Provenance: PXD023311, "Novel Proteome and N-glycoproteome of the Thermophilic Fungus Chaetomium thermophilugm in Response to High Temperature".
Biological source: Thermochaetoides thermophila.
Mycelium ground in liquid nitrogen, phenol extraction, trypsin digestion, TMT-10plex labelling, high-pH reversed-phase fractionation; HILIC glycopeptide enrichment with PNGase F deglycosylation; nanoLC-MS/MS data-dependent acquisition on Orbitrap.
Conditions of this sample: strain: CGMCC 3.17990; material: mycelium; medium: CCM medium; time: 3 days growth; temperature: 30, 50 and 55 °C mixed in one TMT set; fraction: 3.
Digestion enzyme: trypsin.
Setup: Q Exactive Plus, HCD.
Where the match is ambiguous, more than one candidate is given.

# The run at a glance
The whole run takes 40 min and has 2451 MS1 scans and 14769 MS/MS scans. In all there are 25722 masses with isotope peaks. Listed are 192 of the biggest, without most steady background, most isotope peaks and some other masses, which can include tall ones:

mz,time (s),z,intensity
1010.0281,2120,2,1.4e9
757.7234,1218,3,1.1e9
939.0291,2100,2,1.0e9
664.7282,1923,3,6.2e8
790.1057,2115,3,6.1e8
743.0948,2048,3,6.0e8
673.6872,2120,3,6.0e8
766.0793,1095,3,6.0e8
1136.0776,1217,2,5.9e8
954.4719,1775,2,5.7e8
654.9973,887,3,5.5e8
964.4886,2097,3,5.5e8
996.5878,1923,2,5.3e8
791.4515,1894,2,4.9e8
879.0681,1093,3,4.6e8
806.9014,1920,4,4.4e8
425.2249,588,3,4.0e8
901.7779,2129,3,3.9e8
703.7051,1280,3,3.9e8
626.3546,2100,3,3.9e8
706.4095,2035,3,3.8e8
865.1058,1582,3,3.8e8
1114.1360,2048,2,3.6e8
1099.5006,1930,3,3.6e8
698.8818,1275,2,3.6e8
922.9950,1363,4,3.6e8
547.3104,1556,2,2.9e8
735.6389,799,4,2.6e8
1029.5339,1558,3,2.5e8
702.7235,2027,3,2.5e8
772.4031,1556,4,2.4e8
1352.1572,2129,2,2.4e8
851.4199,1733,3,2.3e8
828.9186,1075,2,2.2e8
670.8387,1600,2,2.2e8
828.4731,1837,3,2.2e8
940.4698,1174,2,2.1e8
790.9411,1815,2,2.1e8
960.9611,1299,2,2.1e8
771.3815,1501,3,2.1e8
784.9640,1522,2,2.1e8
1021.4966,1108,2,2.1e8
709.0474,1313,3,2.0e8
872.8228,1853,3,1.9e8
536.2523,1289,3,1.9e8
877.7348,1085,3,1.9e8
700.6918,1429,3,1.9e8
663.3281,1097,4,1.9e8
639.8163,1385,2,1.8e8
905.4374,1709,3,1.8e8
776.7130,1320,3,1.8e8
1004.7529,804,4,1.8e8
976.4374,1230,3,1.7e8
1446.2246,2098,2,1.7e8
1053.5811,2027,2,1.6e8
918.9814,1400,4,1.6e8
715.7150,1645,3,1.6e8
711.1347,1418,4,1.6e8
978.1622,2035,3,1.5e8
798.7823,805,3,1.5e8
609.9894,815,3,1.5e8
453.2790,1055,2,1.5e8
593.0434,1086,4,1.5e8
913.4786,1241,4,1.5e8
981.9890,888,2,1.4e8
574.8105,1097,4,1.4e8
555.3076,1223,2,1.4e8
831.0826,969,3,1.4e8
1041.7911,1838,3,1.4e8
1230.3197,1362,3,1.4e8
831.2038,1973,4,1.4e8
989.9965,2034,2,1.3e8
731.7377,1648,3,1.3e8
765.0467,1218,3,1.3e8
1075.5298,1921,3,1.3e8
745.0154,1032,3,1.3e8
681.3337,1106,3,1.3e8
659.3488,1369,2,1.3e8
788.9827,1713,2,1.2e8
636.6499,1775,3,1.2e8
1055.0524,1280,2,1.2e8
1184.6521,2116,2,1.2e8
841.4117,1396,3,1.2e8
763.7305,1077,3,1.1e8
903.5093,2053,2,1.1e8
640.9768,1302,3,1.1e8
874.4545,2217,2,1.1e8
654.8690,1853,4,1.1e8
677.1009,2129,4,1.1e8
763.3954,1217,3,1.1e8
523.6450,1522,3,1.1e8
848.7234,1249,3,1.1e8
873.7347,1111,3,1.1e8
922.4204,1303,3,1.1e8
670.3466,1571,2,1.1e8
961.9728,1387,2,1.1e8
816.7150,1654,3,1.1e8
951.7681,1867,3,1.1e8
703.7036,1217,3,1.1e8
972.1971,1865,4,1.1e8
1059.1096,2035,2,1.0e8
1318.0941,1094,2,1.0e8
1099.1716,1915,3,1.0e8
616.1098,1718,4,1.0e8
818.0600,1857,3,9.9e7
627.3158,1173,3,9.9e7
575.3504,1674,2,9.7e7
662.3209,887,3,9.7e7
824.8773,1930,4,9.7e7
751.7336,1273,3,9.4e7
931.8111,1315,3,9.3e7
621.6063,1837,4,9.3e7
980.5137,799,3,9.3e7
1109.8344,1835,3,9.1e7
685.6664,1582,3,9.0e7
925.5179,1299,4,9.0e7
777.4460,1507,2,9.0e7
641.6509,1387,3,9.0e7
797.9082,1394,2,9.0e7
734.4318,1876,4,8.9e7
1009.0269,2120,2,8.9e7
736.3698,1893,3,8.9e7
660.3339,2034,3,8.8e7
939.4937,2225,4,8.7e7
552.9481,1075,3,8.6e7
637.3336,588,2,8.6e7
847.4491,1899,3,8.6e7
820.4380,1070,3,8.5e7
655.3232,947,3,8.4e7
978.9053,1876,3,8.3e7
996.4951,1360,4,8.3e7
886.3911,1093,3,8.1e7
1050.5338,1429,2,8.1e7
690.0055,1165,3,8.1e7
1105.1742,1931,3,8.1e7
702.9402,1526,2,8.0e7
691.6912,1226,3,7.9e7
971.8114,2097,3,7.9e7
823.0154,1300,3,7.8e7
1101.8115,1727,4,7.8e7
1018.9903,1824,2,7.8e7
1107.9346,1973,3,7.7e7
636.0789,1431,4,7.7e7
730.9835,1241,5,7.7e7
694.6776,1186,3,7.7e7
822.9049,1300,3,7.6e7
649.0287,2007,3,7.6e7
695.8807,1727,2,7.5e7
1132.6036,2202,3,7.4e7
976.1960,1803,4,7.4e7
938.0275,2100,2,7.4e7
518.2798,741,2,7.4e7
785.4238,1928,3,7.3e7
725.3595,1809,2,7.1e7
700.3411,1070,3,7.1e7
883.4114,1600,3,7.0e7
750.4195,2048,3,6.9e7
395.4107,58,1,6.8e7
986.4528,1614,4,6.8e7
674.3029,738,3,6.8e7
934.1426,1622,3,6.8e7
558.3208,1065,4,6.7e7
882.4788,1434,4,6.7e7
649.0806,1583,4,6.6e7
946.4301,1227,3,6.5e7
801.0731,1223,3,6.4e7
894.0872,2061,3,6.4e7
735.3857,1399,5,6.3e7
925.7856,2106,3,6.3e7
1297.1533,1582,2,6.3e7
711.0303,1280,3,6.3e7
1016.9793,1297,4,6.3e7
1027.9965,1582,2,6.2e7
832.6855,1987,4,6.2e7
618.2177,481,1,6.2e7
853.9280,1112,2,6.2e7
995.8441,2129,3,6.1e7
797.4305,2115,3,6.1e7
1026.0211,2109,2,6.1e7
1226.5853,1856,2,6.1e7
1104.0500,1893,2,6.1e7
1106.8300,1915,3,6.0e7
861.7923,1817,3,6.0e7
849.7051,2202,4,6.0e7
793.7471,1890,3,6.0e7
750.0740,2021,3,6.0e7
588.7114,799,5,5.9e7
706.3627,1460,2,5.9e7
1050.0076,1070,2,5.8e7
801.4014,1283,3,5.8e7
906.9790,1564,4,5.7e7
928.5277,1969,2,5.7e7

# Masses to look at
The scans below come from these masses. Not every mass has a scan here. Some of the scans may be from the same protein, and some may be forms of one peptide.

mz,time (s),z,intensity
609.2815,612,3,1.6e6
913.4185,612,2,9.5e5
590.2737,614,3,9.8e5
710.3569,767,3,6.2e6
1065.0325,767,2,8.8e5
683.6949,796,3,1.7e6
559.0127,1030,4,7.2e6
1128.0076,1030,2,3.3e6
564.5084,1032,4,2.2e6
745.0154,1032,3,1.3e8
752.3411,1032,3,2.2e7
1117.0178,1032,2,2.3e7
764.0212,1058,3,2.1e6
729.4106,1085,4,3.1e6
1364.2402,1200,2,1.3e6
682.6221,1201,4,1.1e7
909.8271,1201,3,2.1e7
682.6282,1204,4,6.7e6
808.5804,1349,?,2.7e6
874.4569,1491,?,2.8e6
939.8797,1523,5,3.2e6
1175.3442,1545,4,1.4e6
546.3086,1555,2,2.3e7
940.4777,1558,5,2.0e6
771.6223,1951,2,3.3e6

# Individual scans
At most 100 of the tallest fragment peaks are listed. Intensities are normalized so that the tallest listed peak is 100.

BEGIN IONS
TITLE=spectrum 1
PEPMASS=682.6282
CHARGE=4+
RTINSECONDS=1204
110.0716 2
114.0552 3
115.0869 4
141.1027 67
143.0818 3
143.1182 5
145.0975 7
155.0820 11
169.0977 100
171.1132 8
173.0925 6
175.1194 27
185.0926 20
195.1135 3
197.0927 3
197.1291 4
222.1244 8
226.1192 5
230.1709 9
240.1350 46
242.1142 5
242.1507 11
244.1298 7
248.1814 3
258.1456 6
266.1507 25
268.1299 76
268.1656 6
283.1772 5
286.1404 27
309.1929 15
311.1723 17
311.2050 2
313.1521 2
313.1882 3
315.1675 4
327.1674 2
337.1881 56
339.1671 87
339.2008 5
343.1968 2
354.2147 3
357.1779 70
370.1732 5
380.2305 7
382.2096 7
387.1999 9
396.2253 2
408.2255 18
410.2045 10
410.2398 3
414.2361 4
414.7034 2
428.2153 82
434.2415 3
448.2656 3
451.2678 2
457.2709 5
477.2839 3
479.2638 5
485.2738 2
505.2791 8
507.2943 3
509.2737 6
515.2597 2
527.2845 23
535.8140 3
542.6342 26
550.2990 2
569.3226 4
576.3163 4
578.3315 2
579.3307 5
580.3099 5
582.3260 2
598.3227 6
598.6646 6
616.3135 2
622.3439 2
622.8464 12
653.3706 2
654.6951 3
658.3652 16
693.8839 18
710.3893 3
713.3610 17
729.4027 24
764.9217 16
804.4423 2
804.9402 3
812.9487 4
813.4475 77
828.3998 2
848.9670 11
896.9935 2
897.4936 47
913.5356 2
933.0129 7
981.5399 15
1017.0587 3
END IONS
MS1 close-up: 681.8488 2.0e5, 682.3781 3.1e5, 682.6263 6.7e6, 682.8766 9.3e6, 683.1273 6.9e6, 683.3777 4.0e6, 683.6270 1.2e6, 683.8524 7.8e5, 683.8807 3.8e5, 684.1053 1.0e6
Explained peaks:
mz,ion
114.0552,b1
115.0869,int. AA-CO
141.1027,int. AP-CO
143.0818,int. AA
143.1182,int. AV-CO
145.0975,int. AT-CO
155.0820,int. AT-H2O
169.0977,int. AP
171.1132,int. AV
173.0925,int. AT
175.1194,y1
185.0926,b2
226.1192,int. QP
230.1709,tag ion
240.1350,int. APA
242.1507,int. AAV
244.1298,int. ATA
258.1456,a3
266.1507,int. PAP
268.1299,b3-H2O
268.1656,int. VAP
286.1404,b3
311.1723,int. APAA
313.1882,int. AAVA
315.1675,int. ATAA
327.1674,int. PTQ
337.1881,int. APAP
339.1671,b4-H2O
343.1968,int. TAAV
357.1779,b4
370.1732,y3-NH3
382.2096,int. PAAAA
387.1999,y3
408.2255,int. PAPAA
410.2045,b5-H2O
428.2153,b5
434.2415,int. PAPAP
479.2638,int. PAPAAA
505.2791,int. PAPAPA
509.2737,b6-H2O
515.2597,y4
527.2845,b6
535.8140,y7++
542.6342,y14+++
579.3307,y8++
580.3099,b7-H2O
598.3227,b7
598.6646,y16+++
616.3135,y5
622.3439,y17+++
622.8464,y9++
654.6951,y18+++
658.3652,y10++
693.8839,y11++
713.3610,y6
729.4027,y12++
764.9217,y13++
804.4423,y14-H2O++
804.9402,y14-NH3++
813.4475,y14++
848.9670,y15++
897.4936,y16++
933.0129,y17++
981.5399,y18++
1017.0587,y19++
Best match: [Acetyl]-AATAAVAPAPAPAPAAAASSK[TMT6plex]PTQPDR
Estimated confidence: probable

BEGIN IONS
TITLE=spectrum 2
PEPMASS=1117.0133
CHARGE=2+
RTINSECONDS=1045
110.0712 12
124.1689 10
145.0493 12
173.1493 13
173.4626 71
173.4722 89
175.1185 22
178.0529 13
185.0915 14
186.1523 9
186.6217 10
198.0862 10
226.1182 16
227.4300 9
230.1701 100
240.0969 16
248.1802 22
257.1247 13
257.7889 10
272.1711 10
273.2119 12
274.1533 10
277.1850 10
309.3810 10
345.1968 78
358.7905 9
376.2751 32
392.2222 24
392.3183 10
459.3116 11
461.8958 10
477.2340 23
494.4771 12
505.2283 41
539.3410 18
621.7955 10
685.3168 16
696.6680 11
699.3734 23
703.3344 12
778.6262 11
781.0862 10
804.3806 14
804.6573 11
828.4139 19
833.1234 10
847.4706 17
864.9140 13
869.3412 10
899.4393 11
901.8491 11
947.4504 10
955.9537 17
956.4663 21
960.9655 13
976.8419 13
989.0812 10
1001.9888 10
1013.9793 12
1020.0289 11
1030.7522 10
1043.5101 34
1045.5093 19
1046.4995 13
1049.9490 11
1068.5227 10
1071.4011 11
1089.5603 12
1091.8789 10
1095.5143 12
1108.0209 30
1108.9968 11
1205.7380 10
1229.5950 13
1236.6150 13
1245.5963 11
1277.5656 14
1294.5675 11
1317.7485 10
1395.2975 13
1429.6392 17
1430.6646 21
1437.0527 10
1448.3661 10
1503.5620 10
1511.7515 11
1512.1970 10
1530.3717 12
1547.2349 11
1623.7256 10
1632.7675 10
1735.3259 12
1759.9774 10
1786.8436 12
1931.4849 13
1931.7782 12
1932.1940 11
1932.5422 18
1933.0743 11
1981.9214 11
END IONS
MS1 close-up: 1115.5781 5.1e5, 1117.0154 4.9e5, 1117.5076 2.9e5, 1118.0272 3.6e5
Explained peaks:
mz,ion
230.1701,tag ion
345.1968,b1
376.2751,y1
477.2340,a2
505.2283,b2
539.3410,y2
685.3168,b4-H2O
699.3734,y3
703.3344,b4
804.3806,b5
828.4139,y4
864.9140,y15++
899.4393,y5
956.4663,y6
1043.5101,y7
1108.0209,precursor-H2O++
1277.5656,b11
1429.6392,y12
Best match: [TMT6plex]-DC[Carbamidomethyl]PTTGGSGQSGAEC[Carbamidomethyl]YK[TMT6plex]
Estimated confidence: secure

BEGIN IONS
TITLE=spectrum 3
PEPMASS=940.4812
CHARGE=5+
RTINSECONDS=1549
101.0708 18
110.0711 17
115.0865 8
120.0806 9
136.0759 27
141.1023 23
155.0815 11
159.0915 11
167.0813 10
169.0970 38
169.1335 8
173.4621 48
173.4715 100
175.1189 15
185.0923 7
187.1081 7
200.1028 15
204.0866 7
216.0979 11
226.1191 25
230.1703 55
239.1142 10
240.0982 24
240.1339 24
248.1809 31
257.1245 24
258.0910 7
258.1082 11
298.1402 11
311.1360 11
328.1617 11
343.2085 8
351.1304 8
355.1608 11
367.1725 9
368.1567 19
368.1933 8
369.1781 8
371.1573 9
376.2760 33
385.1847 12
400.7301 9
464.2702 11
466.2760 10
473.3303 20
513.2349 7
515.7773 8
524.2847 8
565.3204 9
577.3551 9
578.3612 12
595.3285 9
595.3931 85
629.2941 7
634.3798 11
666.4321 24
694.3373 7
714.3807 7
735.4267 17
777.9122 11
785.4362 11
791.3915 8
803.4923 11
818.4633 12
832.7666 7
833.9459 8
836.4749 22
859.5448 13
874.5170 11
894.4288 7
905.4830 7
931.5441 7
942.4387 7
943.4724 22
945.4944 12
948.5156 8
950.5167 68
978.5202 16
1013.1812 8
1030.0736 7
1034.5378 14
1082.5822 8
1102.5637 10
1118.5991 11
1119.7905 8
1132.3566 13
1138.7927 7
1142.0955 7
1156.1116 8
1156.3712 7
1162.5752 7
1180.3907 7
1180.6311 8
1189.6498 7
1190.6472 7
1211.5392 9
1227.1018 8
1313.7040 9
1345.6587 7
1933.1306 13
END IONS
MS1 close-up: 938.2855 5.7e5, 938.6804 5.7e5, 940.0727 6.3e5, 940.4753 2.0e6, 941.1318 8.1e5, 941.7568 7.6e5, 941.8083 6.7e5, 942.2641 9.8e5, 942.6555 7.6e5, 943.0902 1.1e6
Explained peaks:
mz,ion
101.0708,imm(Q)
110.0711,imm(H)
120.0806,imm(F)
175.1189,y1
230.1703,tag ion
240.1339,int. PAA
328.1617,int. QAQ
368.1933,int. PAAQ
385.1847,int. QQQ
464.2702,b2
466.2760,y8++
577.3551,b3
578.3612,y5-NH3
595.3931,y5
634.3798,b4
666.4321,y6
735.4267,b5
777.9122,y13-NH3++
803.4923,y7
818.4633,b6-H2O
836.4749,b6
931.5441,y8
950.5167,b7
978.5202,y16++
1118.5991,b9
1189.6498,b10
1190.6472,b10 isotope
Best match: [TMT6plex]-SFLGTTNPAAQAQAQQQQQQQQQQQQQQQQQQHAPPILR via the M+3 peak
Estimated confidence: uncertain

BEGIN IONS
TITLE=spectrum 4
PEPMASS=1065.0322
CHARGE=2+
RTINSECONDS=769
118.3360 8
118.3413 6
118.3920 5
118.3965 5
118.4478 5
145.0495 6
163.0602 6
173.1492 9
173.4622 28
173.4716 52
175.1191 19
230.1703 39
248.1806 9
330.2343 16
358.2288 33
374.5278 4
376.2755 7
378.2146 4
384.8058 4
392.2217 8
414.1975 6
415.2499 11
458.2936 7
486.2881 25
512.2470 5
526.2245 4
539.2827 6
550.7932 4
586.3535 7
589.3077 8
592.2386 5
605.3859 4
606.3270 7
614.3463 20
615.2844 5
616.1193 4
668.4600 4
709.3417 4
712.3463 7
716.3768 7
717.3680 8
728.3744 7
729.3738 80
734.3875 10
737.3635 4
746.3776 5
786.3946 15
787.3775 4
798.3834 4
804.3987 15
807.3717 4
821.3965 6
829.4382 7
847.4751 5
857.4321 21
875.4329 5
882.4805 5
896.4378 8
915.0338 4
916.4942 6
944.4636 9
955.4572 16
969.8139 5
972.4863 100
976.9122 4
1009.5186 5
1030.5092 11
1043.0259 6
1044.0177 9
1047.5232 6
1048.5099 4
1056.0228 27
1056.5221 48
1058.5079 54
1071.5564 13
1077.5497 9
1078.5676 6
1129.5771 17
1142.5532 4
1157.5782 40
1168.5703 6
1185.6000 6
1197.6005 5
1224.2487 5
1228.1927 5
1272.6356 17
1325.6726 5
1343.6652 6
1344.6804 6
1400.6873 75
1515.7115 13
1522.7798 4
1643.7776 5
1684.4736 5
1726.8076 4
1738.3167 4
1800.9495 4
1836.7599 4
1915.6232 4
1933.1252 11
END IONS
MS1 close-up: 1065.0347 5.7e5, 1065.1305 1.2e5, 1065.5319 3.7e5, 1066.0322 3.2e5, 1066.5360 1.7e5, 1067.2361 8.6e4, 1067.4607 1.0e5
Explained peaks:
mz,ion
175.1191,y1
230.1703,tag ion
330.2343,a1
358.2288,b1
415.2499,b2
458.2936,a3
486.2881,b3
586.3535,a4
589.3077,y6
614.3463,b4
712.3463,b5-NH3
717.3680,y8
729.3738,b5
786.3946,b6
787.3775,y9-NH3
804.3987,y9
829.4382,a7
857.4321,b7
875.4329,y10
944.4636,b8
955.4572,y11-NH3
972.4863,y11
1030.5092,a9
1056.0228,precursor-H2O++
1056.5221,precursor-NH3++
1058.5079,b9
1071.5564,y12
1129.5771,a10
1157.5782,b10
1168.5703,y13-NH3
1185.6000,y13
1272.6356,y14
1325.6726,b12
1343.6652,y15
1400.6873,y16
1515.7115,y17
1643.7776,y18
Best match: [TMT6plex]-QGAQDGASNVPASGAGATNAR
Estimated confidence: secure

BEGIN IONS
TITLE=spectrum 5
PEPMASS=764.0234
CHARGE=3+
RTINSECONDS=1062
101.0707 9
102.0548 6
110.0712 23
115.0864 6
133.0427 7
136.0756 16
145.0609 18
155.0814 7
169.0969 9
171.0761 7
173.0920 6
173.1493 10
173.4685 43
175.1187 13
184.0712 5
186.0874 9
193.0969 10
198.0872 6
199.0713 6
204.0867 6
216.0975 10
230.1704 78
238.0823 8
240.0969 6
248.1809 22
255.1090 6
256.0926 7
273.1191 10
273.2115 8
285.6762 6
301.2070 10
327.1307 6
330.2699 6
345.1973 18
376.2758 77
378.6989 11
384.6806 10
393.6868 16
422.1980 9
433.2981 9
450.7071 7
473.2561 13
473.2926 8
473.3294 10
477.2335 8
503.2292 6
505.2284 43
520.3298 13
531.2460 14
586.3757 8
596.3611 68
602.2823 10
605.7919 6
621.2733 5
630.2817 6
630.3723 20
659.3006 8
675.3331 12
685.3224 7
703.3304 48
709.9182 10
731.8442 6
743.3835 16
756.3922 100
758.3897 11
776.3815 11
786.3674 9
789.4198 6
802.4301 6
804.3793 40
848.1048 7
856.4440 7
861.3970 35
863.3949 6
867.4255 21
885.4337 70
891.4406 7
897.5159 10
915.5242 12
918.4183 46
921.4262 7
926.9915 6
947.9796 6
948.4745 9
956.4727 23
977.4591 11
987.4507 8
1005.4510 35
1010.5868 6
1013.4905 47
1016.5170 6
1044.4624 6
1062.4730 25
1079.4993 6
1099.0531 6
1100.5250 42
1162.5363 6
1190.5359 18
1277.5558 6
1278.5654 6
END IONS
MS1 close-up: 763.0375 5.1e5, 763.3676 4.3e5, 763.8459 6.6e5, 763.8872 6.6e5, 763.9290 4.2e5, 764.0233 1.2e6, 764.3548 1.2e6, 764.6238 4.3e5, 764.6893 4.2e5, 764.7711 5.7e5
Explained peaks: -
Best match: no reliable match

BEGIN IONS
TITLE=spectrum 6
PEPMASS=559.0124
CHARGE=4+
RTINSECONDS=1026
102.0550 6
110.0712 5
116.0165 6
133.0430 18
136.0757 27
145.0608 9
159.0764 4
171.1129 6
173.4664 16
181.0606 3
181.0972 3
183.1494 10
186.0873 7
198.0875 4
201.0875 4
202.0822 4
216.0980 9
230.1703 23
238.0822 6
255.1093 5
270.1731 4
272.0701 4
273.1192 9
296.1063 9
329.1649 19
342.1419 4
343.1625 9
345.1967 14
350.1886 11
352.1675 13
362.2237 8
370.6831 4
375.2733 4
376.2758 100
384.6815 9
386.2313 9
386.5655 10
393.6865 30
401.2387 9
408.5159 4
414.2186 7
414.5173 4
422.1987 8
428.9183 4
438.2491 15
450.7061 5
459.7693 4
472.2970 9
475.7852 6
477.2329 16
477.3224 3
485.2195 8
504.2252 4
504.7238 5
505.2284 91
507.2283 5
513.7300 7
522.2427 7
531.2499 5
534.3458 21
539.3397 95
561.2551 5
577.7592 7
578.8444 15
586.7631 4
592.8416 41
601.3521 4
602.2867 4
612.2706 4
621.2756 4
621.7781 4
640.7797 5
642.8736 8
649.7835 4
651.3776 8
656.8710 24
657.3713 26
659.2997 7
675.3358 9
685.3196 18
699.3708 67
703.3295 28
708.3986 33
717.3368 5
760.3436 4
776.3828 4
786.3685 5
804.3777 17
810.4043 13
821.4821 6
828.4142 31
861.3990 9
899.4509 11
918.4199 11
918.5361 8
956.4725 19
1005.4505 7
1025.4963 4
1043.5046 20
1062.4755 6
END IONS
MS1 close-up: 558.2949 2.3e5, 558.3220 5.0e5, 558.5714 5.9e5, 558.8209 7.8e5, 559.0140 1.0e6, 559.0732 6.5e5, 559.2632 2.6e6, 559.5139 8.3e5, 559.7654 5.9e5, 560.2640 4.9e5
The same neutral mass as scan 2, at another charge and at about the same time. The peaks in common include scan 2's b5, y1, y2, y3, y4, y5, y6 and y7.
Explained peaks:
mz,ion
102.0550,imm(E)
133.0430,imm(C(cam))
136.0757,imm(Y)
145.0608,int. GS
159.0764,int. TG
186.0873,int. GQ
198.0875,int. QS-H2O
201.0875,int. AE
202.0822,int. GGS
216.0980,int. QS
230.1703,tag ion
255.1093,int. SGQ-H2O
270.1731,y2++
273.1192,int. SGQ
345.1967,b1
350.1886,y3++
376.2758,y1
477.2329,a2
505.2284,b2
539.3397,y2
602.2867,b3
675.3358,a4
685.3196,b4-H2O
699.3708,y3
703.3295,b4
776.3828,a5
786.3685,b5-H2O
804.3777,b5
810.4043,y4-H2O
828.4142,y4
861.3990,b6
899.4509,y5
918.4199,b7
956.4725,y6
1005.4505,b8
1025.4963,y7-H2O
1043.5046,y7
1062.4755,b9
Best match: [TMT6plex]-DC[Carbamidomethyl]PTTGGSGQSGAEC[Carbamidomethyl]YK[TMT6plex]
Estimated confidence: secure

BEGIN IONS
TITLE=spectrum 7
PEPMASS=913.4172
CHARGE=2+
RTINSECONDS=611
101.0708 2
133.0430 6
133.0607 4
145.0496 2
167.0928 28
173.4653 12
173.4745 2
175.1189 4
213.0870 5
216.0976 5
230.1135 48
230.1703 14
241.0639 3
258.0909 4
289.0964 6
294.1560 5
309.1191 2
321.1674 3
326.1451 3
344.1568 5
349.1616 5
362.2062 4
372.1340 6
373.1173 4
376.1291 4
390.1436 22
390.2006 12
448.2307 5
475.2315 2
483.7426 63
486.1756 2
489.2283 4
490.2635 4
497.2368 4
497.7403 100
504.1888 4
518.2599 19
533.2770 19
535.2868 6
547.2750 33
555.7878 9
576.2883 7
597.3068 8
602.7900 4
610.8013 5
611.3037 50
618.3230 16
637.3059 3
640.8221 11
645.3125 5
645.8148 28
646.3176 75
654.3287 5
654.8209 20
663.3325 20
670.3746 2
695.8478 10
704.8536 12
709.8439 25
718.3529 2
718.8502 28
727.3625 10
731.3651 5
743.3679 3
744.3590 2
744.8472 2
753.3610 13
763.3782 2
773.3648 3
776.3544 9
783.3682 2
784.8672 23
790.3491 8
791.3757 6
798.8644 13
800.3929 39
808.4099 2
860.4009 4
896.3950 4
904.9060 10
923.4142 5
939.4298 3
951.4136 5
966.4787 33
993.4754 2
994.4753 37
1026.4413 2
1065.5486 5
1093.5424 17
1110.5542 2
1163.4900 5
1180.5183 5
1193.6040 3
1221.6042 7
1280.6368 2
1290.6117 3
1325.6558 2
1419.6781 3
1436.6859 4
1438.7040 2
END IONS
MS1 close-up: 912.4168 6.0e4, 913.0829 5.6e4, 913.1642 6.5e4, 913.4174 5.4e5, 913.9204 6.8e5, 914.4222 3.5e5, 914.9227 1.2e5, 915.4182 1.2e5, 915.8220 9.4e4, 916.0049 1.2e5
Explained peaks:
mz,ion
101.0708,imm(Q)
133.0430,imm(C(cam))
133.0607,y1
213.0870,y2-NH3
216.0976,int. QS
230.1135,y2
230.1703,tag ion
258.0909,int. C[Carbamidomethyl]P
289.0964,int. QC[Carbamidomethyl]
294.1560,int. H[Carbamidomethyl]V
326.1451,int. QSQ-H2O
344.1568,int. QSQ
349.1616,int. PGH[Carbamidomethyl]
362.2062,a1
372.1340,y3-H2O
373.1173,y3-NH3
376.1291,int. SQC[Carbamidomethyl]
390.1436,y3
390.2006,b1
448.2307,int. PGH[Carbamidomethyl]V
489.2283,b6-NH3++
490.2635,a2
497.7403,b6++
504.1888,int. QSQC[Carbamidomethyl]
518.2599,b2
547.2750,b7++
576.2883,int. PGH[Carbamidomethyl]VQ
602.7900,b8-NH3++
611.3037,b8++
618.3230,a3
645.8148,b9-H2O++
646.3176,b3
654.8209,b9++
709.8439,b10-H2O++
718.8502,b10++
743.3679,b4
783.3682,b5-NH3
790.3491,b11-NH3++
798.8644,b11++
800.3929,b5
904.9060,precursor-NH3++
966.4787,a6
994.4753,b6
1026.4413,y8
1065.5486,a7
1093.5424,b7
1163.4900,y10-NH3
1180.5183,y10
1193.6040,a8
1221.6042,b8
1290.6117,b9-H2O
1436.6859,b10
Best match: [TMT6plex]-C[Carbamidomethyl]QQPGH[Carbamidomethyl]VQSQC[Carbamidomethyl]PN
Estimated confidence: probable

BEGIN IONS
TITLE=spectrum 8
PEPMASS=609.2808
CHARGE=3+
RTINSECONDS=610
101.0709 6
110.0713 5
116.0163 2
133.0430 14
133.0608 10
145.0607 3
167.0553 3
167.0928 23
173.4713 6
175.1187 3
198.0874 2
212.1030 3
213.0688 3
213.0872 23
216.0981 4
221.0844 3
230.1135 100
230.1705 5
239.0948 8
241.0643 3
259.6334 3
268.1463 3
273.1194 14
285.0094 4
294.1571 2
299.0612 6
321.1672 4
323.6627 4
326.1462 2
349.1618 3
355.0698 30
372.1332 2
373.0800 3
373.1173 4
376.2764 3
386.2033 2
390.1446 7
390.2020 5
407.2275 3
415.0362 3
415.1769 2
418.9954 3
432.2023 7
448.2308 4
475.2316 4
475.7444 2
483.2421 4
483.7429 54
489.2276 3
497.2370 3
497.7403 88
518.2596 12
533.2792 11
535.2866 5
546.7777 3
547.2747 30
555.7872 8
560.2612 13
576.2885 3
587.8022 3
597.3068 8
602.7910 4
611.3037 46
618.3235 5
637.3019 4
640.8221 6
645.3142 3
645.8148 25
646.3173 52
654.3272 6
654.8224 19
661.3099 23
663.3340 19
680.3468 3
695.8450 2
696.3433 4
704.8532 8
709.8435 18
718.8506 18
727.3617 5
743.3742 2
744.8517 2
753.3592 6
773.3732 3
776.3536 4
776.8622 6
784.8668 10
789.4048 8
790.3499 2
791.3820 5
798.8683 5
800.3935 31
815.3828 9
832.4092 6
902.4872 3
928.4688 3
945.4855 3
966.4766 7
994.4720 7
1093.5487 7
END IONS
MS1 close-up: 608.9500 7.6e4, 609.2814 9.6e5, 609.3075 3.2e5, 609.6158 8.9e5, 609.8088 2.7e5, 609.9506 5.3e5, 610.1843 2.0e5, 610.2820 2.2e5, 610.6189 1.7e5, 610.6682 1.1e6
Same neutral mass as scan 7, in a different charge state and at about the same time. Recurring here: scan 7's b7++, b8++, b9++, b10++, b11++, y1, y2 and y3.
Explained peaks:
mz,ion
101.0709,imm(Q)
110.0713,imm(H)
133.0430,imm(C(cam))
133.0608,y1
198.0874,int. QS-H2O
212.1030,y2-H2O
213.0872,y2-NH3
216.0981,int. QS
230.1135,y2
230.1705,tag ion
294.1571,int. H[Carbamidomethyl]V
349.1618,int. PGH[Carbamidomethyl]
372.1332,y3-H2O
373.1173,y3-NH3
390.1446,y3
390.2020,b1
448.2308,int. PGH[Carbamidomethyl]V
489.2276,b6-NH3++
497.7403,b6++
518.2596,b2
547.2747,b7++
576.2885,int. PGH[Carbamidomethyl]VQ
602.7910,b8-NH3++
611.3037,b8++
618.3235,a3
645.8148,b9-H2O++
646.3173,b3
654.8224,b9++
709.8435,b10-H2O++
718.8506,b10++
743.3742,b4
790.3499,b11-NH3++
798.8683,b11++
800.3935,b5
966.4766,a6
994.4720,b6
1093.5487,b7
Best match: [TMT6plex]-C[Carbamidomethyl]QQPGH[Carbamidomethyl]VQSQC[Carbamidomethyl]PN
Estimated confidence: probable

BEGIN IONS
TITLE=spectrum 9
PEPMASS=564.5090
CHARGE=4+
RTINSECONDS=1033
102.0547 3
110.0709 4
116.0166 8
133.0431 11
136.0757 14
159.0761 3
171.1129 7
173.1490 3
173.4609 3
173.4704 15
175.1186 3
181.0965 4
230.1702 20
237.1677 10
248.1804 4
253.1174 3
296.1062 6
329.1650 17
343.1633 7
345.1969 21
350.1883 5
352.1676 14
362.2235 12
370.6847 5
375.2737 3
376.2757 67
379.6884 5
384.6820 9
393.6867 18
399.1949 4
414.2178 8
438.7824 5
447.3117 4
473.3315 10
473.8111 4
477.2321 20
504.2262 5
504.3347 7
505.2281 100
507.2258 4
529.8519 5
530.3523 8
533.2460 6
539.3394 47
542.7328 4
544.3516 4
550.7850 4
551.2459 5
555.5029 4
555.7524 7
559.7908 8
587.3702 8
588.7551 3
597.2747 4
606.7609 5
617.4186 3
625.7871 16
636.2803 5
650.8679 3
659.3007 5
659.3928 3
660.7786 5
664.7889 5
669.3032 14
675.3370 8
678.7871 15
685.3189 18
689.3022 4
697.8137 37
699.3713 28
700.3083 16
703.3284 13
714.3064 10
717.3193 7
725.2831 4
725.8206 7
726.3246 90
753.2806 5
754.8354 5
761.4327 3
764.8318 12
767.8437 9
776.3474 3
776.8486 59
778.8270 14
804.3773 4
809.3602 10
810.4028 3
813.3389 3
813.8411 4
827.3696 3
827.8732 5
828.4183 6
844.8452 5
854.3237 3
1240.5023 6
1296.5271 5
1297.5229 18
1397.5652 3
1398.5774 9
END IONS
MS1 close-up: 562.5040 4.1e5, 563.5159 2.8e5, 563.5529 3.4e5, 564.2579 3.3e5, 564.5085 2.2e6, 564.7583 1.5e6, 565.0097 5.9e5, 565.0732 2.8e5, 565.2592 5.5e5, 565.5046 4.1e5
Against scan 6, this peptide measures about 21.99 Da heavier. Shared peaks include that scan's b1, b2, b4, b5, y1, y2, y3 and y3++.
Explained peaks:
mz,ion
133.0431,imm(C(cam))
136.0757,imm(Y)
159.0761,int. TG
230.1702,tag ion
345.1969,b1
350.1883,y3++
376.2757,y1
477.2321,a2
505.2281,b2
533.2460,y7++
539.3394,y2
597.2747,y8++
625.7871,y9++
669.3032,y10++
675.3370,a4
685.3189,b4-H2O
689.3022,y11-NH3++
697.8137,y11++
699.3713,y3
703.3284,b4
717.3193,y12-H2O++
726.3246,y12++
767.8437,y13-H2O++
776.8486,y13++
804.3773,b5
827.3696,y14++
827.8732,y14++ isotope
Best match: [TMT6plex]-DC[Carbamidomethyl]PTTGGSGQSGAEC[Carbamidomethyl]YK[TMT6plex], carrying a sodium ion in place of a proton (+21.982 Da) at an undetermined site
Estimated confidence: probable

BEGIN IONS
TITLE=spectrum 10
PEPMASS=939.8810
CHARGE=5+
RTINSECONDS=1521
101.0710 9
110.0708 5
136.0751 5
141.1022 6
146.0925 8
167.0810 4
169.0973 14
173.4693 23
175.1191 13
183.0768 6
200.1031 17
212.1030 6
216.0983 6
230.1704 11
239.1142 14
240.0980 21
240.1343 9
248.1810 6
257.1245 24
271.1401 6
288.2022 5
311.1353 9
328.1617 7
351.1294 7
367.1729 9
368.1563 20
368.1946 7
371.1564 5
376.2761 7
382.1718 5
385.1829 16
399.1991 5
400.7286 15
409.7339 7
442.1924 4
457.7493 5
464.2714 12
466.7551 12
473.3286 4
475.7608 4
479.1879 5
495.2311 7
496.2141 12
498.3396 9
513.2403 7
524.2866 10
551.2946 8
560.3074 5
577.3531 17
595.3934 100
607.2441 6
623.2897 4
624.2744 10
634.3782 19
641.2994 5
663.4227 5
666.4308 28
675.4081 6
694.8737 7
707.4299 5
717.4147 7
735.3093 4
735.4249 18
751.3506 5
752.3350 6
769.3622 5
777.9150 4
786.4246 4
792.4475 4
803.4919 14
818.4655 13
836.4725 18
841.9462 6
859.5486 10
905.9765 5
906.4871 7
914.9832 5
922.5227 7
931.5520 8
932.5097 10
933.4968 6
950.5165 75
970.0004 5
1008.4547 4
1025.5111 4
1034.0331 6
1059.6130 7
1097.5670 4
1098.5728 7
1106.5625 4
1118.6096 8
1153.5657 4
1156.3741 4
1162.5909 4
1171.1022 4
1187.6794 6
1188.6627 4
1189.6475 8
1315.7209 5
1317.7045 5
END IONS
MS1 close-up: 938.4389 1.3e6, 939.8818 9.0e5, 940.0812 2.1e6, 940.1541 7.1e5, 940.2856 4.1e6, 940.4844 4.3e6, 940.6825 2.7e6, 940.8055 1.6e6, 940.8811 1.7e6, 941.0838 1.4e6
Explained peaks:
mz,ion
101.0710,imm(Q)
110.0708,imm(H)
141.1022,int. PA-CO
169.0973,int. PA
175.1191,y1
200.1031,int. AQ
212.1030,int. NP
216.0983,int. TN
230.1704,tag ion
240.1343,int. PAA
257.1245,int. QQ
271.1401,int. AAQ
288.2022,y2
328.1617,int. QAQ
368.1946,int. PAAQ
385.1829,int. QQQ
399.1991,int. AQAQ
464.2714,b2
498.3396,y4
513.2403,int. QQQQ
577.3531,b3
595.3934,y5
634.3782,b4
666.4308,y6
707.4299,a5
717.4147,b5-H2O
735.4249,b5
777.9150,y13-NH3++
786.4246,y13++
803.4919,y7
818.4655,b6-H2O
836.4725,b6
841.9462,y14-NH3++
905.9765,y15-NH3++
922.5227,a7
931.5520,y8
932.5097,b7-H2O
933.4968,b7-NH3
950.5165,b7
970.0004,y16-NH3++
1034.0331,y17-NH3++
1059.6130,y9
1106.5625,y18++
1118.6096,b9
1187.6794,y10
1189.6475,b10
1315.7209,y11
1317.7045,b11
Best match: [TMT6plex]-SFLGTTNPAAQAQAQQQQQQQQQQQQQQQQQQHAPPILR
Estimated confidence: secure

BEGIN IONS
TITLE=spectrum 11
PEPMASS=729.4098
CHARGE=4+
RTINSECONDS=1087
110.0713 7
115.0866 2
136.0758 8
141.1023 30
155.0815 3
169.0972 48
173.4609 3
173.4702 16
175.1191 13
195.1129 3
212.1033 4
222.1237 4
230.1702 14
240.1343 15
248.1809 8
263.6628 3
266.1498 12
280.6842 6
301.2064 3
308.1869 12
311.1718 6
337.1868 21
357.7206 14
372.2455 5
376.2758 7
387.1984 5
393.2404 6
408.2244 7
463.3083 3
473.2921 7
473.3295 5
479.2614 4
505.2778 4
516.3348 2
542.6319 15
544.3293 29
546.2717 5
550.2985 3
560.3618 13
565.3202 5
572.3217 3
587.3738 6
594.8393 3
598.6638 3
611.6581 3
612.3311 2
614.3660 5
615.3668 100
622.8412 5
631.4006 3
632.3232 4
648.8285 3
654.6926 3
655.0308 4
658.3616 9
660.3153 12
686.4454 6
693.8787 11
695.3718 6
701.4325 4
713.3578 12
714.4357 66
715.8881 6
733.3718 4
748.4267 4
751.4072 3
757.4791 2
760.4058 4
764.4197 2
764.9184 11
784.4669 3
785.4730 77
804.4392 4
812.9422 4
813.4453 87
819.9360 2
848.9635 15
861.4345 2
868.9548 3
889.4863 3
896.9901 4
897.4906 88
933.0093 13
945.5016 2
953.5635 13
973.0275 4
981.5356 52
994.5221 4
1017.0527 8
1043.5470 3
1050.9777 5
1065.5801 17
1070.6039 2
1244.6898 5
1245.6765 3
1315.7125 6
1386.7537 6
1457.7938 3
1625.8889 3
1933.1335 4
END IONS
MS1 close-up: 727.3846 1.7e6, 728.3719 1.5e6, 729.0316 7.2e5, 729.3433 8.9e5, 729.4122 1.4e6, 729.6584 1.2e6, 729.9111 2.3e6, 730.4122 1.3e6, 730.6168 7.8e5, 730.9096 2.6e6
Compared with scan 1, the neutral mass is about 187.13 Da heavier. Shared peaks include scan 1's y14+++, y15++, y16++, y16+++, y17++, y18++, y18+++ and y19++.
Explained peaks:
mz,ion
141.1023,int. AP-CO
169.0972,int. AP
175.1191,y1
230.1702,tag ion
240.1343,int. APA
266.1498,int. PAP
301.2064,b1
311.1718,int. APAA
337.1868,int. APAP
372.2455,b2
387.1984,y3
408.2244,int. PAPAA
473.2921,b3
479.2614,int. PAPAAA
505.2778,int. PAPAPA
516.3348,a4
542.6319,y14+++
544.3293,b4
587.3738,a5
598.6638,y16+++
615.3668,b5
622.8412,y9++
654.6926,y18+++
655.0308,y18+++ isotope
658.3616,y10++
686.4454,a6
693.8787,y11++
713.3578,y6
714.4357,b6
757.4791,a7
764.9184,y13++
785.4730,b7
804.4392,y14-H2O++
813.4453,y14++
848.9635,y15++
897.4906,y16++
933.0093,y17++
953.5635,b9
973.0275,y18-NH3++
981.5356,y18++
1017.0527,y19++
1065.5801,y20++
1244.6898,y9
1315.7125,y10
1386.7537,y11
1457.7938,y12
1625.8889,y14
Best match: [TMT6plex]-AATAAVAPAPAPAPAAAASSK[TMT6plex]PTQPDR
Estimated confidence: secure

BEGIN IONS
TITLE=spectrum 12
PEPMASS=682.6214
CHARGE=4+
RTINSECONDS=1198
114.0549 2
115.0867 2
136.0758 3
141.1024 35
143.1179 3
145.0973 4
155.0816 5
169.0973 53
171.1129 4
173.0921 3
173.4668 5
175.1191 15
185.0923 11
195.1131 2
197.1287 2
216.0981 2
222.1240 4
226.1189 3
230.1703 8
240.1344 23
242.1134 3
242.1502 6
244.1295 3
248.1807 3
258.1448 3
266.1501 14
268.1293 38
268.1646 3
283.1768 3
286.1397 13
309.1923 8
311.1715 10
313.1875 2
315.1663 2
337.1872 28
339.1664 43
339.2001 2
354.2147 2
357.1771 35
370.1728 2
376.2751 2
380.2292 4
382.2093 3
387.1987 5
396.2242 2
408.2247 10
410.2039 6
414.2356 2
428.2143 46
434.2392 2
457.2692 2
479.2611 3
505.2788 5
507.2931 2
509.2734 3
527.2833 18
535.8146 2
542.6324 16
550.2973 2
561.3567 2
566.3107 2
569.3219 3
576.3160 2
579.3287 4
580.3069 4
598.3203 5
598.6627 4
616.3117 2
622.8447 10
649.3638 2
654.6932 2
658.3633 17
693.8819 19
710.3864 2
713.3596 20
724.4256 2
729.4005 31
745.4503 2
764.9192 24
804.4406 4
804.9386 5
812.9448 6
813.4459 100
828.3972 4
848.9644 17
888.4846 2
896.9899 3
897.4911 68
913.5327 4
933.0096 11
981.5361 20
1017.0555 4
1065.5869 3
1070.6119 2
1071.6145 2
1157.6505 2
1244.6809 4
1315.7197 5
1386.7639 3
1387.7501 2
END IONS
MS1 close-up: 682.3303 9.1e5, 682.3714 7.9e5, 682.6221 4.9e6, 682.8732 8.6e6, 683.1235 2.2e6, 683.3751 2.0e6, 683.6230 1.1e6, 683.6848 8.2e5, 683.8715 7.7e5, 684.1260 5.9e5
The same precursor as scan 1 and at about the same time. Recurring here: that scan's y14+++, y15++, y16++, y16+++, y17++, y18++, y18+++ and y19++.
Explained peaks:
mz,ion
114.0549,b1
141.1024,int. AP-CO
143.1179,int. AV-CO
145.0973,int. AT-CO
155.0816,int. AT-H2O
169.0973,int. AP
171.1129,int. AV
173.0921,int. AT
175.1191,y1
185.0923,b2
226.1189,int. QP
230.1703,tag ion
240.1344,int. APA
242.1502,int. AAV
244.1295,int. ATA
258.1448,a3
266.1501,int. PAP
268.1293,b3-H2O
268.1646,int. VAP
286.1397,b3
311.1715,int. APAA
313.1875,int. AAVA
315.1663,int. ATAA
337.1872,int. APAP
339.1664,b4-H2O
357.1771,b4
370.1728,y3-NH3
382.2093,int. PAAAA
387.1987,y3
408.2247,int. PAPAA
410.2039,b5-H2O
428.2143,b5
434.2392,int. PAPAP
479.2611,int. PAPAAA
505.2788,int. PAPAPA
509.2734,b6-H2O
527.2833,b6
535.8146,y7++
542.6324,y14+++
566.3107,y15+++
579.3287,y8++
580.3069,b7-H2O
598.3203,b7
598.6627,y16+++
616.3117,y5
622.8447,y9++
649.3638,y10-H2O++
654.6932,y18+++
658.3633,y10++
693.8819,y11++
713.3596,y6
729.4005,y12++
764.9192,y13++
804.4406,y14-H2O++
804.9386,y14-NH3++
813.4459,y14++
848.9644,y15++
888.4846,y16-H2O++
897.4911,y16++
933.0096,y17++
981.5361,y18++
1017.0555,y19++
1065.5869,y20++
1070.6119,y7
1071.6145,y7 isotope
1157.6505,y8
1244.6809,y9
1315.7197,y10
1386.7639,y11
Best match: [Acetyl]-AATAAVAPAPAPAPAAAASSK[TMT6plex]PTQPDR
Estimated confidence: secure

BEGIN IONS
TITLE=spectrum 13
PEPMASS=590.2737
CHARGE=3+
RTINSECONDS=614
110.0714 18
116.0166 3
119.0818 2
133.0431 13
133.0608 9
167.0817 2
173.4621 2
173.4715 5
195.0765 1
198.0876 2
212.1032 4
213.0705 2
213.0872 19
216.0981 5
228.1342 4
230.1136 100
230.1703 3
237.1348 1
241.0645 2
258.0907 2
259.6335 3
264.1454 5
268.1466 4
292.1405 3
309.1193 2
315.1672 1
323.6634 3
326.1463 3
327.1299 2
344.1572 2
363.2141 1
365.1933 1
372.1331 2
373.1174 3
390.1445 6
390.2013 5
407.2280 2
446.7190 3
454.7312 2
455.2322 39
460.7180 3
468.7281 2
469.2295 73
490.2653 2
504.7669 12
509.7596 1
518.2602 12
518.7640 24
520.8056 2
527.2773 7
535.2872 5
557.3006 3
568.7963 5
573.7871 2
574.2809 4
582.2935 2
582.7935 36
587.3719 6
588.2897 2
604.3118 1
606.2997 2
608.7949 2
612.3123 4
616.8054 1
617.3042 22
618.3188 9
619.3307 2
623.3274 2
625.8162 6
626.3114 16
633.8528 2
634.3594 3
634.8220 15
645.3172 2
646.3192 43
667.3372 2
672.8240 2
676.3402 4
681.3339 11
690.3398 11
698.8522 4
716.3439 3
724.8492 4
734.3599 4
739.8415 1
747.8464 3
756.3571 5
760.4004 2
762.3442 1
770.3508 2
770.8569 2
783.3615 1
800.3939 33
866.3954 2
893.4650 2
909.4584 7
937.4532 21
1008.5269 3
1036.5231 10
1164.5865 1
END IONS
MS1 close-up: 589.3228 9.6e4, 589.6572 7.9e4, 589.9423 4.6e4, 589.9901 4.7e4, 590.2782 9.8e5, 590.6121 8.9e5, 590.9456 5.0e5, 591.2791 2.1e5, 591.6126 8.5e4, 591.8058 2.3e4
Relative to scan 7, this peptide measures about 57.02 Da lighter. Recurring here: scan 7's b1, b2, b3, b5, y1, y2 and y3. Shifted by that mass, divided by the ion's charge: scan 7's b6 to 937.4532, b6++ to 469.2295, b7 to 1036.5231, b7++ to 518.7640, b8 to 1164.5865.
Explained peaks:
mz,ion
110.0714,imm(H)
133.0431,imm(C(cam))
133.0608,y1
198.0876,int. QS-H2O
212.1032,y2-H2O
213.0872,y2-NH3
216.0981,int. QS
228.1342,int. VQ
230.1136,y2
230.1703,tag ion
237.1348,int. HV
258.0907,int. C[Carbamidomethyl]P
292.1405,int. PGH
315.1672,int. VQS
326.1463,int. QSQ-H2O
344.1572,int. QSQ
365.1933,int. HVQ
372.1331,y3-H2O
373.1174,y3-NH3
390.1445,y3
390.2013,b1
460.7180,b6-NH3++
469.2295,b6++
490.2653,a2
509.7596,b7-H2O++
518.2602,b2
518.7640,b7++
573.7871,b8-H2O++
574.2809,b8-NH3++
582.7935,b8++
606.2997,int. PGHVQS
617.3042,b9-H2O++
618.3188,a3
626.3114,b9++
646.3192,b3
681.3339,b10-H2O++
690.3398,b10++
770.3508,b11++
770.8569,b11++ isotope
783.3615,b5-NH3
800.3939,b5
909.4584,a6
937.4532,b6
1008.5269,a7
1036.5231,b7
1164.5865,b8
Best match: [TMT6plex]-C[Carbamidomethyl]QQPGHVQSQC[Carbamidomethyl]PN
Estimated confidence: secure

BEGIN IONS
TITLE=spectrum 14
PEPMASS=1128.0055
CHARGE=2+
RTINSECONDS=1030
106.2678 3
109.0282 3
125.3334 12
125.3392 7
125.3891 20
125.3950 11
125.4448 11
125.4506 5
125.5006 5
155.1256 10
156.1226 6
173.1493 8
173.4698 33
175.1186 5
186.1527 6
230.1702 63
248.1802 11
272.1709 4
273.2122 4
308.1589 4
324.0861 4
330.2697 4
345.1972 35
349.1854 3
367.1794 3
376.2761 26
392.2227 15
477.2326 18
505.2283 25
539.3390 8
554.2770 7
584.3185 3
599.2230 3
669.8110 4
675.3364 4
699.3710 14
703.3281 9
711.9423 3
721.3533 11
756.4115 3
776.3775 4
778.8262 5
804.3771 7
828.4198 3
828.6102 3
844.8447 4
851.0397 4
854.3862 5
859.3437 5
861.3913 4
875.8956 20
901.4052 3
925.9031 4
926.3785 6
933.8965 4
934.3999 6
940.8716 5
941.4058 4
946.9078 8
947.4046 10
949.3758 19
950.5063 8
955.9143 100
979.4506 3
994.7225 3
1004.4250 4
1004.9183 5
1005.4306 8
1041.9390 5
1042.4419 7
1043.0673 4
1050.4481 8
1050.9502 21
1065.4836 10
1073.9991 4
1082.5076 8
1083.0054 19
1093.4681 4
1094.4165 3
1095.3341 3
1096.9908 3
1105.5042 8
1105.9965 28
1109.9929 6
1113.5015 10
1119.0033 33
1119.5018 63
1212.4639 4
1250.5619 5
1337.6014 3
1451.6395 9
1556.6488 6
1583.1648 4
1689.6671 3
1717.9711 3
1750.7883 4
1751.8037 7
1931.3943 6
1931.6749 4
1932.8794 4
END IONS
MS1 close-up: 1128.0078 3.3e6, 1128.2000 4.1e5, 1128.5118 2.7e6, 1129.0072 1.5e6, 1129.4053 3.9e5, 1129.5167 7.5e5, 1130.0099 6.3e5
Same neutral mass as scan 9, in a different charge state and at about the same time. Shared peaks include scan 9's b1, b2, b4, b5, y1, y2 and y3.
Explained peaks:
mz,ion
230.1702,tag ion
345.1972,b1
376.2761,y1
477.2326,a2
505.2283,b2
539.3390,y2
675.3364,a4
699.3710,y3
703.3281,b4
776.3775,a5
804.3771,b5
861.3913,b6
875.8956,y15++
946.9078,y16-H2O++
947.4046,y16-NH3++
955.9143,y16++
1065.4836,y7
1119.0033,precursor-H2O++
1119.5018,precursor-NH3++
1250.5619,y9
1337.6014,y10
1451.6395,y12
1556.6488,b14
1750.7883,y15
1751.8037,y15 isotope
Best match: [TMT6plex]-DC[Carbamidomethyl]PTTGGSGQSGAEC[Carbamidomethyl]YK[TMT6plex] with a sodium ion in place of a proton (+21.982 Da); the site is not settled
Estimated confidence: probable

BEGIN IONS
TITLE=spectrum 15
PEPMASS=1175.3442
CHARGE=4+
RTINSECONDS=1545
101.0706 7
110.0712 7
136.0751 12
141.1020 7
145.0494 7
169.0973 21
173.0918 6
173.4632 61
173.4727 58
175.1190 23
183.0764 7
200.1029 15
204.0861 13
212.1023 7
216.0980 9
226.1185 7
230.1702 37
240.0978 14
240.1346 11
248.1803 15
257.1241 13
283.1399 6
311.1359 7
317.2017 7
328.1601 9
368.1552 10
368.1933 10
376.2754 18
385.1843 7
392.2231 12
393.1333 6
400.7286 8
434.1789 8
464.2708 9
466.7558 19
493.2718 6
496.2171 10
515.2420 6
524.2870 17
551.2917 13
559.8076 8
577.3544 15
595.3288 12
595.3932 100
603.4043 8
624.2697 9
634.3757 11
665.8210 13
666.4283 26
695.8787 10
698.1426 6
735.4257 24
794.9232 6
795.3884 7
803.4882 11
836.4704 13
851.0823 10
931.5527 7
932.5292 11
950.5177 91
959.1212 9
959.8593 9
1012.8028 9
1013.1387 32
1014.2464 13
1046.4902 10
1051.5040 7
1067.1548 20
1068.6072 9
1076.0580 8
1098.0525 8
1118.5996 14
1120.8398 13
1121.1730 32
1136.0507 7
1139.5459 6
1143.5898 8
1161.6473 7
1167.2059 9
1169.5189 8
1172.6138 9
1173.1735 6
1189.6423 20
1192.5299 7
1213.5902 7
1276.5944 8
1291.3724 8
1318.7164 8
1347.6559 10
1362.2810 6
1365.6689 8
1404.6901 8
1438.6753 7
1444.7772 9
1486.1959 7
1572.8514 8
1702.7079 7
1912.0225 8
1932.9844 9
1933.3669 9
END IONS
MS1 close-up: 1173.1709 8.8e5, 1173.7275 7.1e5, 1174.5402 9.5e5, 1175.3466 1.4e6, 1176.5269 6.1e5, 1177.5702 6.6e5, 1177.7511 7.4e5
Explained peaks:
mz,ion
101.0706,imm(Q)
110.0712,imm(H)
175.1190,y1
230.1702,tag ion
240.1346,int. PAA
283.1399,int. NPA
317.2017,b1
328.1601,int. QAQ
368.1933,int. PAAQ
385.1843,int. QQQ
464.2708,b2
577.3544,b3
595.3932,y5
634.3757,b4
666.4283,y6
735.4257,b5
803.4882,y7
836.4704,b6
932.5292,y8
950.5177,b7
1118.5996,b9
1161.6473,a10
1172.6138,b10-NH3
1189.6423,b10
1444.7772,y12
Best match: [TMT6plex]-SFLGTTNPAAQAQAQQQQQQQQQQQQQQQQQQ[Deamidated]HAPPILR via the M+2 peak
Estimated confidence: outside chance
Lower-ranked matches: [TMT6plex]-SFLGTTNPAAQAQAQQQQQQQQQQQQQQQQQ[Deamidated]QHAPPILR via the M+2 peak [outside chance]; [TMT6plex]-SFLGTTNPAAQAQAQQQQQQQQQQQQQQQ[Deamidated]QQQHAPPILR via the M+2 peak [outside chance]; [TMT6plex]-SFLGTTNPAAQAQAQQQQQQQQQQQQQQQQ[Deamidated]QQHAPPILR via the M+2 peak [outside chance]

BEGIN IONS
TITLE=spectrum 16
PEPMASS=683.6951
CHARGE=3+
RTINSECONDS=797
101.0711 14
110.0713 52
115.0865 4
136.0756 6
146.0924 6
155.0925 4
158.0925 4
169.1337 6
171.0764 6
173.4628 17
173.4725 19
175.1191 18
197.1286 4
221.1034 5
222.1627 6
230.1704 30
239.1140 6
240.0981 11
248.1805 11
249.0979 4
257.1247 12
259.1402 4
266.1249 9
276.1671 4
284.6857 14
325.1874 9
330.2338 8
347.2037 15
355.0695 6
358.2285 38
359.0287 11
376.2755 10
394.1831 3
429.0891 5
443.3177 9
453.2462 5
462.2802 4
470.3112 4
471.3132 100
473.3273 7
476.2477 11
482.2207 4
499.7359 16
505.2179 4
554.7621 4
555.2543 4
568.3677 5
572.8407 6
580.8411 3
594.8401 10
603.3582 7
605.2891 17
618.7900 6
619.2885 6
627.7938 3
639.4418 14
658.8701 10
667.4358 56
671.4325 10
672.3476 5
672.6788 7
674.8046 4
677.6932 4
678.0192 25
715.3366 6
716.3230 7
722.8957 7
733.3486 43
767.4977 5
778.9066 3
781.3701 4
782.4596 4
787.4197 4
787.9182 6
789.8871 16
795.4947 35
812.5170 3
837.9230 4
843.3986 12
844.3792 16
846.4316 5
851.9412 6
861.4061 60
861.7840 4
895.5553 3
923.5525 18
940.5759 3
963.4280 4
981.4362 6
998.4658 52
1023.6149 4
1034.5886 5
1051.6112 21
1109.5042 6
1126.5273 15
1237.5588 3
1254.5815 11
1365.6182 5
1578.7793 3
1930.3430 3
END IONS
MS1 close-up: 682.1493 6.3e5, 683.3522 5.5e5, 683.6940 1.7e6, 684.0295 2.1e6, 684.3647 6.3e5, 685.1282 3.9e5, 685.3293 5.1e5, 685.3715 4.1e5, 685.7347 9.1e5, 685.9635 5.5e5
Explained peaks:
mz,ion
101.0711,imm(Q)
110.0713,imm(H)
158.0925,y1-NH3
169.1337,int. PV-CO
175.1191,y1
197.1286,int. PV
230.1704,tag ion
257.1247,int. QQ
259.1402,y2-NH3
266.1249,int. QH
276.1671,y2
325.1874,int. PVQ
330.2338,a1
347.2037,y3
358.2285,b1
394.1831,int. QQH
443.3177,a2
453.2462,int. PVQQ
471.3132,b2
476.2477,y4
499.7359,y8++
554.7621,y9-H2O++
555.2543,y9-NH3++
568.3677,b3
594.8401,b8++
605.2891,y5
618.7900,y10-H2O++
619.2885,y10-NH3++
627.7938,y10++
639.4418,a4
658.8701,b9++
667.4358,b4
677.6932,precursor-H2O+++
678.0192,precursor-NH3+++
715.3366,y6-H2O
716.3230,y6-NH3
722.8957,b10++
733.3486,y6
767.4977,a5
778.9066,b11-NH3++
781.3701,y13-NH3++
787.4197,b11++
787.9182,b11++ isotope
789.8871,y13++
795.4947,b5
837.9230,y14-NH3++
843.3986,y7-H2O
844.3792,y7-NH3
846.4316,y14++
851.9412,b12++
861.4061,y7
895.5553,a6
923.5525,b6
981.4362,y8-NH3
998.4658,y8
1023.6149,a7
1034.5886,b7-NH3
1051.6112,b7
1109.5042,y9-NH3
1126.5273,y9
1237.5588,y10-NH3
1254.5815,y10
1365.6182,y11-NH3
1578.7793,y13
Best match: [TMT6plex]-QIPVQQQHQQEEATR
Estimated confidence: secure

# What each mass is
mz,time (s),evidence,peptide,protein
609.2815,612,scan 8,[TMT6plex]-C[Carbamidomethyl]QQPGH[Carbamidomethyl]VQSQC[Carbamidomethyl]PN,DNA-binding protein hexbp-like protein (G0SEG0)
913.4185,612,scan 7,[TMT6plex]-C[Carbamidomethyl]QQPGH[Carbamidomethyl]VQSQC[Carbamidomethyl]PN,DNA-binding protein hexbp-like protein (G0SEG0)
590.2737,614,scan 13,[TMT6plex]-C[Carbamidomethyl]QQPGHVQSQC[Carbamidomethyl]PN,DNA-binding protein hexbp-like protein (G0SEG0)
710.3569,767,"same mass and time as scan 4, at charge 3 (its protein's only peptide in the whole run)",[TMT6plex]-QGAQDGASNVPASGAGATNAR,Putative pre-mRNA splicing protein (G0RZ02) (rests on one peptide)
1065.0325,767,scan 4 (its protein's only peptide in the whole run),[TMT6plex]-QGAQDGASNVPASGAGATNAR,Putative pre-mRNA splicing protein (G0RZ02) (rests on one peptide)
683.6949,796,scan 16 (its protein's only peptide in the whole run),[TMT6plex]-QIPVQQQHQQEEATR,Uncharacterized protein (G0SGN5) (rests on one peptide)
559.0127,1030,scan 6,[TMT6plex]-DC[Carbamidomethyl]PTTGGSGQSGAEC[Carbamidomethyl]YK[TMT6plex],DNA-binding protein hexbp-like protein (G0SEG0)
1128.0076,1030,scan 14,[TMT6plex]-DC[Carbamidomethyl]PTTGGSGQSGAEC[Carbamidomethyl]YK[TMT6plex] + a sodium ion in place of a proton (+21.982 Da) (site open),DNA-binding protein hexbp-like protein (G0SEG0)
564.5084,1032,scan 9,[TMT6plex]-DC[Carbamidomethyl]PTTGGSGQSGAEC[Carbamidomethyl]YK[TMT6plex] + a sodium ion in place of a proton (+21.982 Da) (site open),DNA-binding protein hexbp-like protein (G0SEG0)
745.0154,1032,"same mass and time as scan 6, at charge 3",[TMT6plex]-DC[Carbamidomethyl]PTTGGSGQSGAEC[Carbamidomethyl]YK[TMT6plex],DNA-binding protein hexbp-like protein (G0SEG0)
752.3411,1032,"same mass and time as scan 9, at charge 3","[TMT6plex]-DC[Carbamidomethyl]PTTGGSGQSGAEC[Carbamidomethyl]YK[TMT6plex], carrying a sodium ion in place of a proton (+21.982 Da) at an undetermined site",DNA-binding protein hexbp-like protein (G0SEG0)
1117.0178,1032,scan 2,[TMT6plex]-DC[Carbamidomethyl]PTTGGSGQSGAEC[Carbamidomethyl]YK[TMT6plex],DNA-binding protein hexbp-like protein (G0SEG0)
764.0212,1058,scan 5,unknown,-
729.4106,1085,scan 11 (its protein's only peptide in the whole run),[TMT6plex]-AATAAVAPAPAPAPAAAASSK[TMT6plex]PTQPDR,Nuclear segregation protein (Bfr1)-like protein (G0S3P7) (rests on one peptide)
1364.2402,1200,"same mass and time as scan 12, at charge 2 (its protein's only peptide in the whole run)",[Acetyl]-AATAAVAPAPAPAPAAAASSK[TMT6plex]PTQPDR,Nuclear segregation protein (Bfr1)-like protein (G0S3P7) (rests on one peptide)
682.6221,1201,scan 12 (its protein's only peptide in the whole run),[Acetyl]-AATAAVAPAPAPAPAAAASSK[TMT6plex]PTQPDR,Nuclear segregation protein (Bfr1)-like protein (G0S3P7) (rests on one peptide)
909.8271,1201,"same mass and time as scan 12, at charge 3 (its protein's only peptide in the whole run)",[Acetyl]-AATAAVAPAPAPAPAAAASSK[TMT6plex]PTQPDR,Nuclear segregation protein (Bfr1)-like protein (G0S3P7) (rests on one peptide)
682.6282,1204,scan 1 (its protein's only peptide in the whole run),[Acetyl]-AATAAVAPAPAPAPAAAASSK[TMT6plex]PTQPDR,Nuclear segregation protein (Bfr1)-like protein (G0S3P7) (rests on one peptide)
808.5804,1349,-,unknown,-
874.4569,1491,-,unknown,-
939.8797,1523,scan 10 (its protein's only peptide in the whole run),[TMT6plex]-SFLGTTNPAAQAQAQQQQQQQQQQQQQQQQQQHAPPILR,Putative transcription factor (G0SG84) (rests on one peptide)
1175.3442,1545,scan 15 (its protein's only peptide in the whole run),[TMT6plex]-SFLGTTNPAAQAQAQQQQQQQQQQQQQQQQQQ[Deamidated]HAPPILR via the M+2 peak (only a guess),"Putative transcription factor (G0SG84), if the peptide is right (rests on one peptide)"
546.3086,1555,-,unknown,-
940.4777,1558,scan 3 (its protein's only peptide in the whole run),[TMT6plex]-SFLGTTNPAAQAQAQQQQQQQQQQQQQQQQQQHAPPILR via the M+3 peak (only a guess),"Putative transcription factor (G0SG84), if the peptide is right (rests on one peptide)"
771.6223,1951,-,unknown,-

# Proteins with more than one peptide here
- Scans 2, 6, 7, 8, 9, 13 and 14: 2 peptides of DNA-binding protein hexbp-like protein (CTHT_0063610, G0SEG0, Chaetomium thermophilum). These scans cover residues 60-76 and 153-165 of its 165 residues.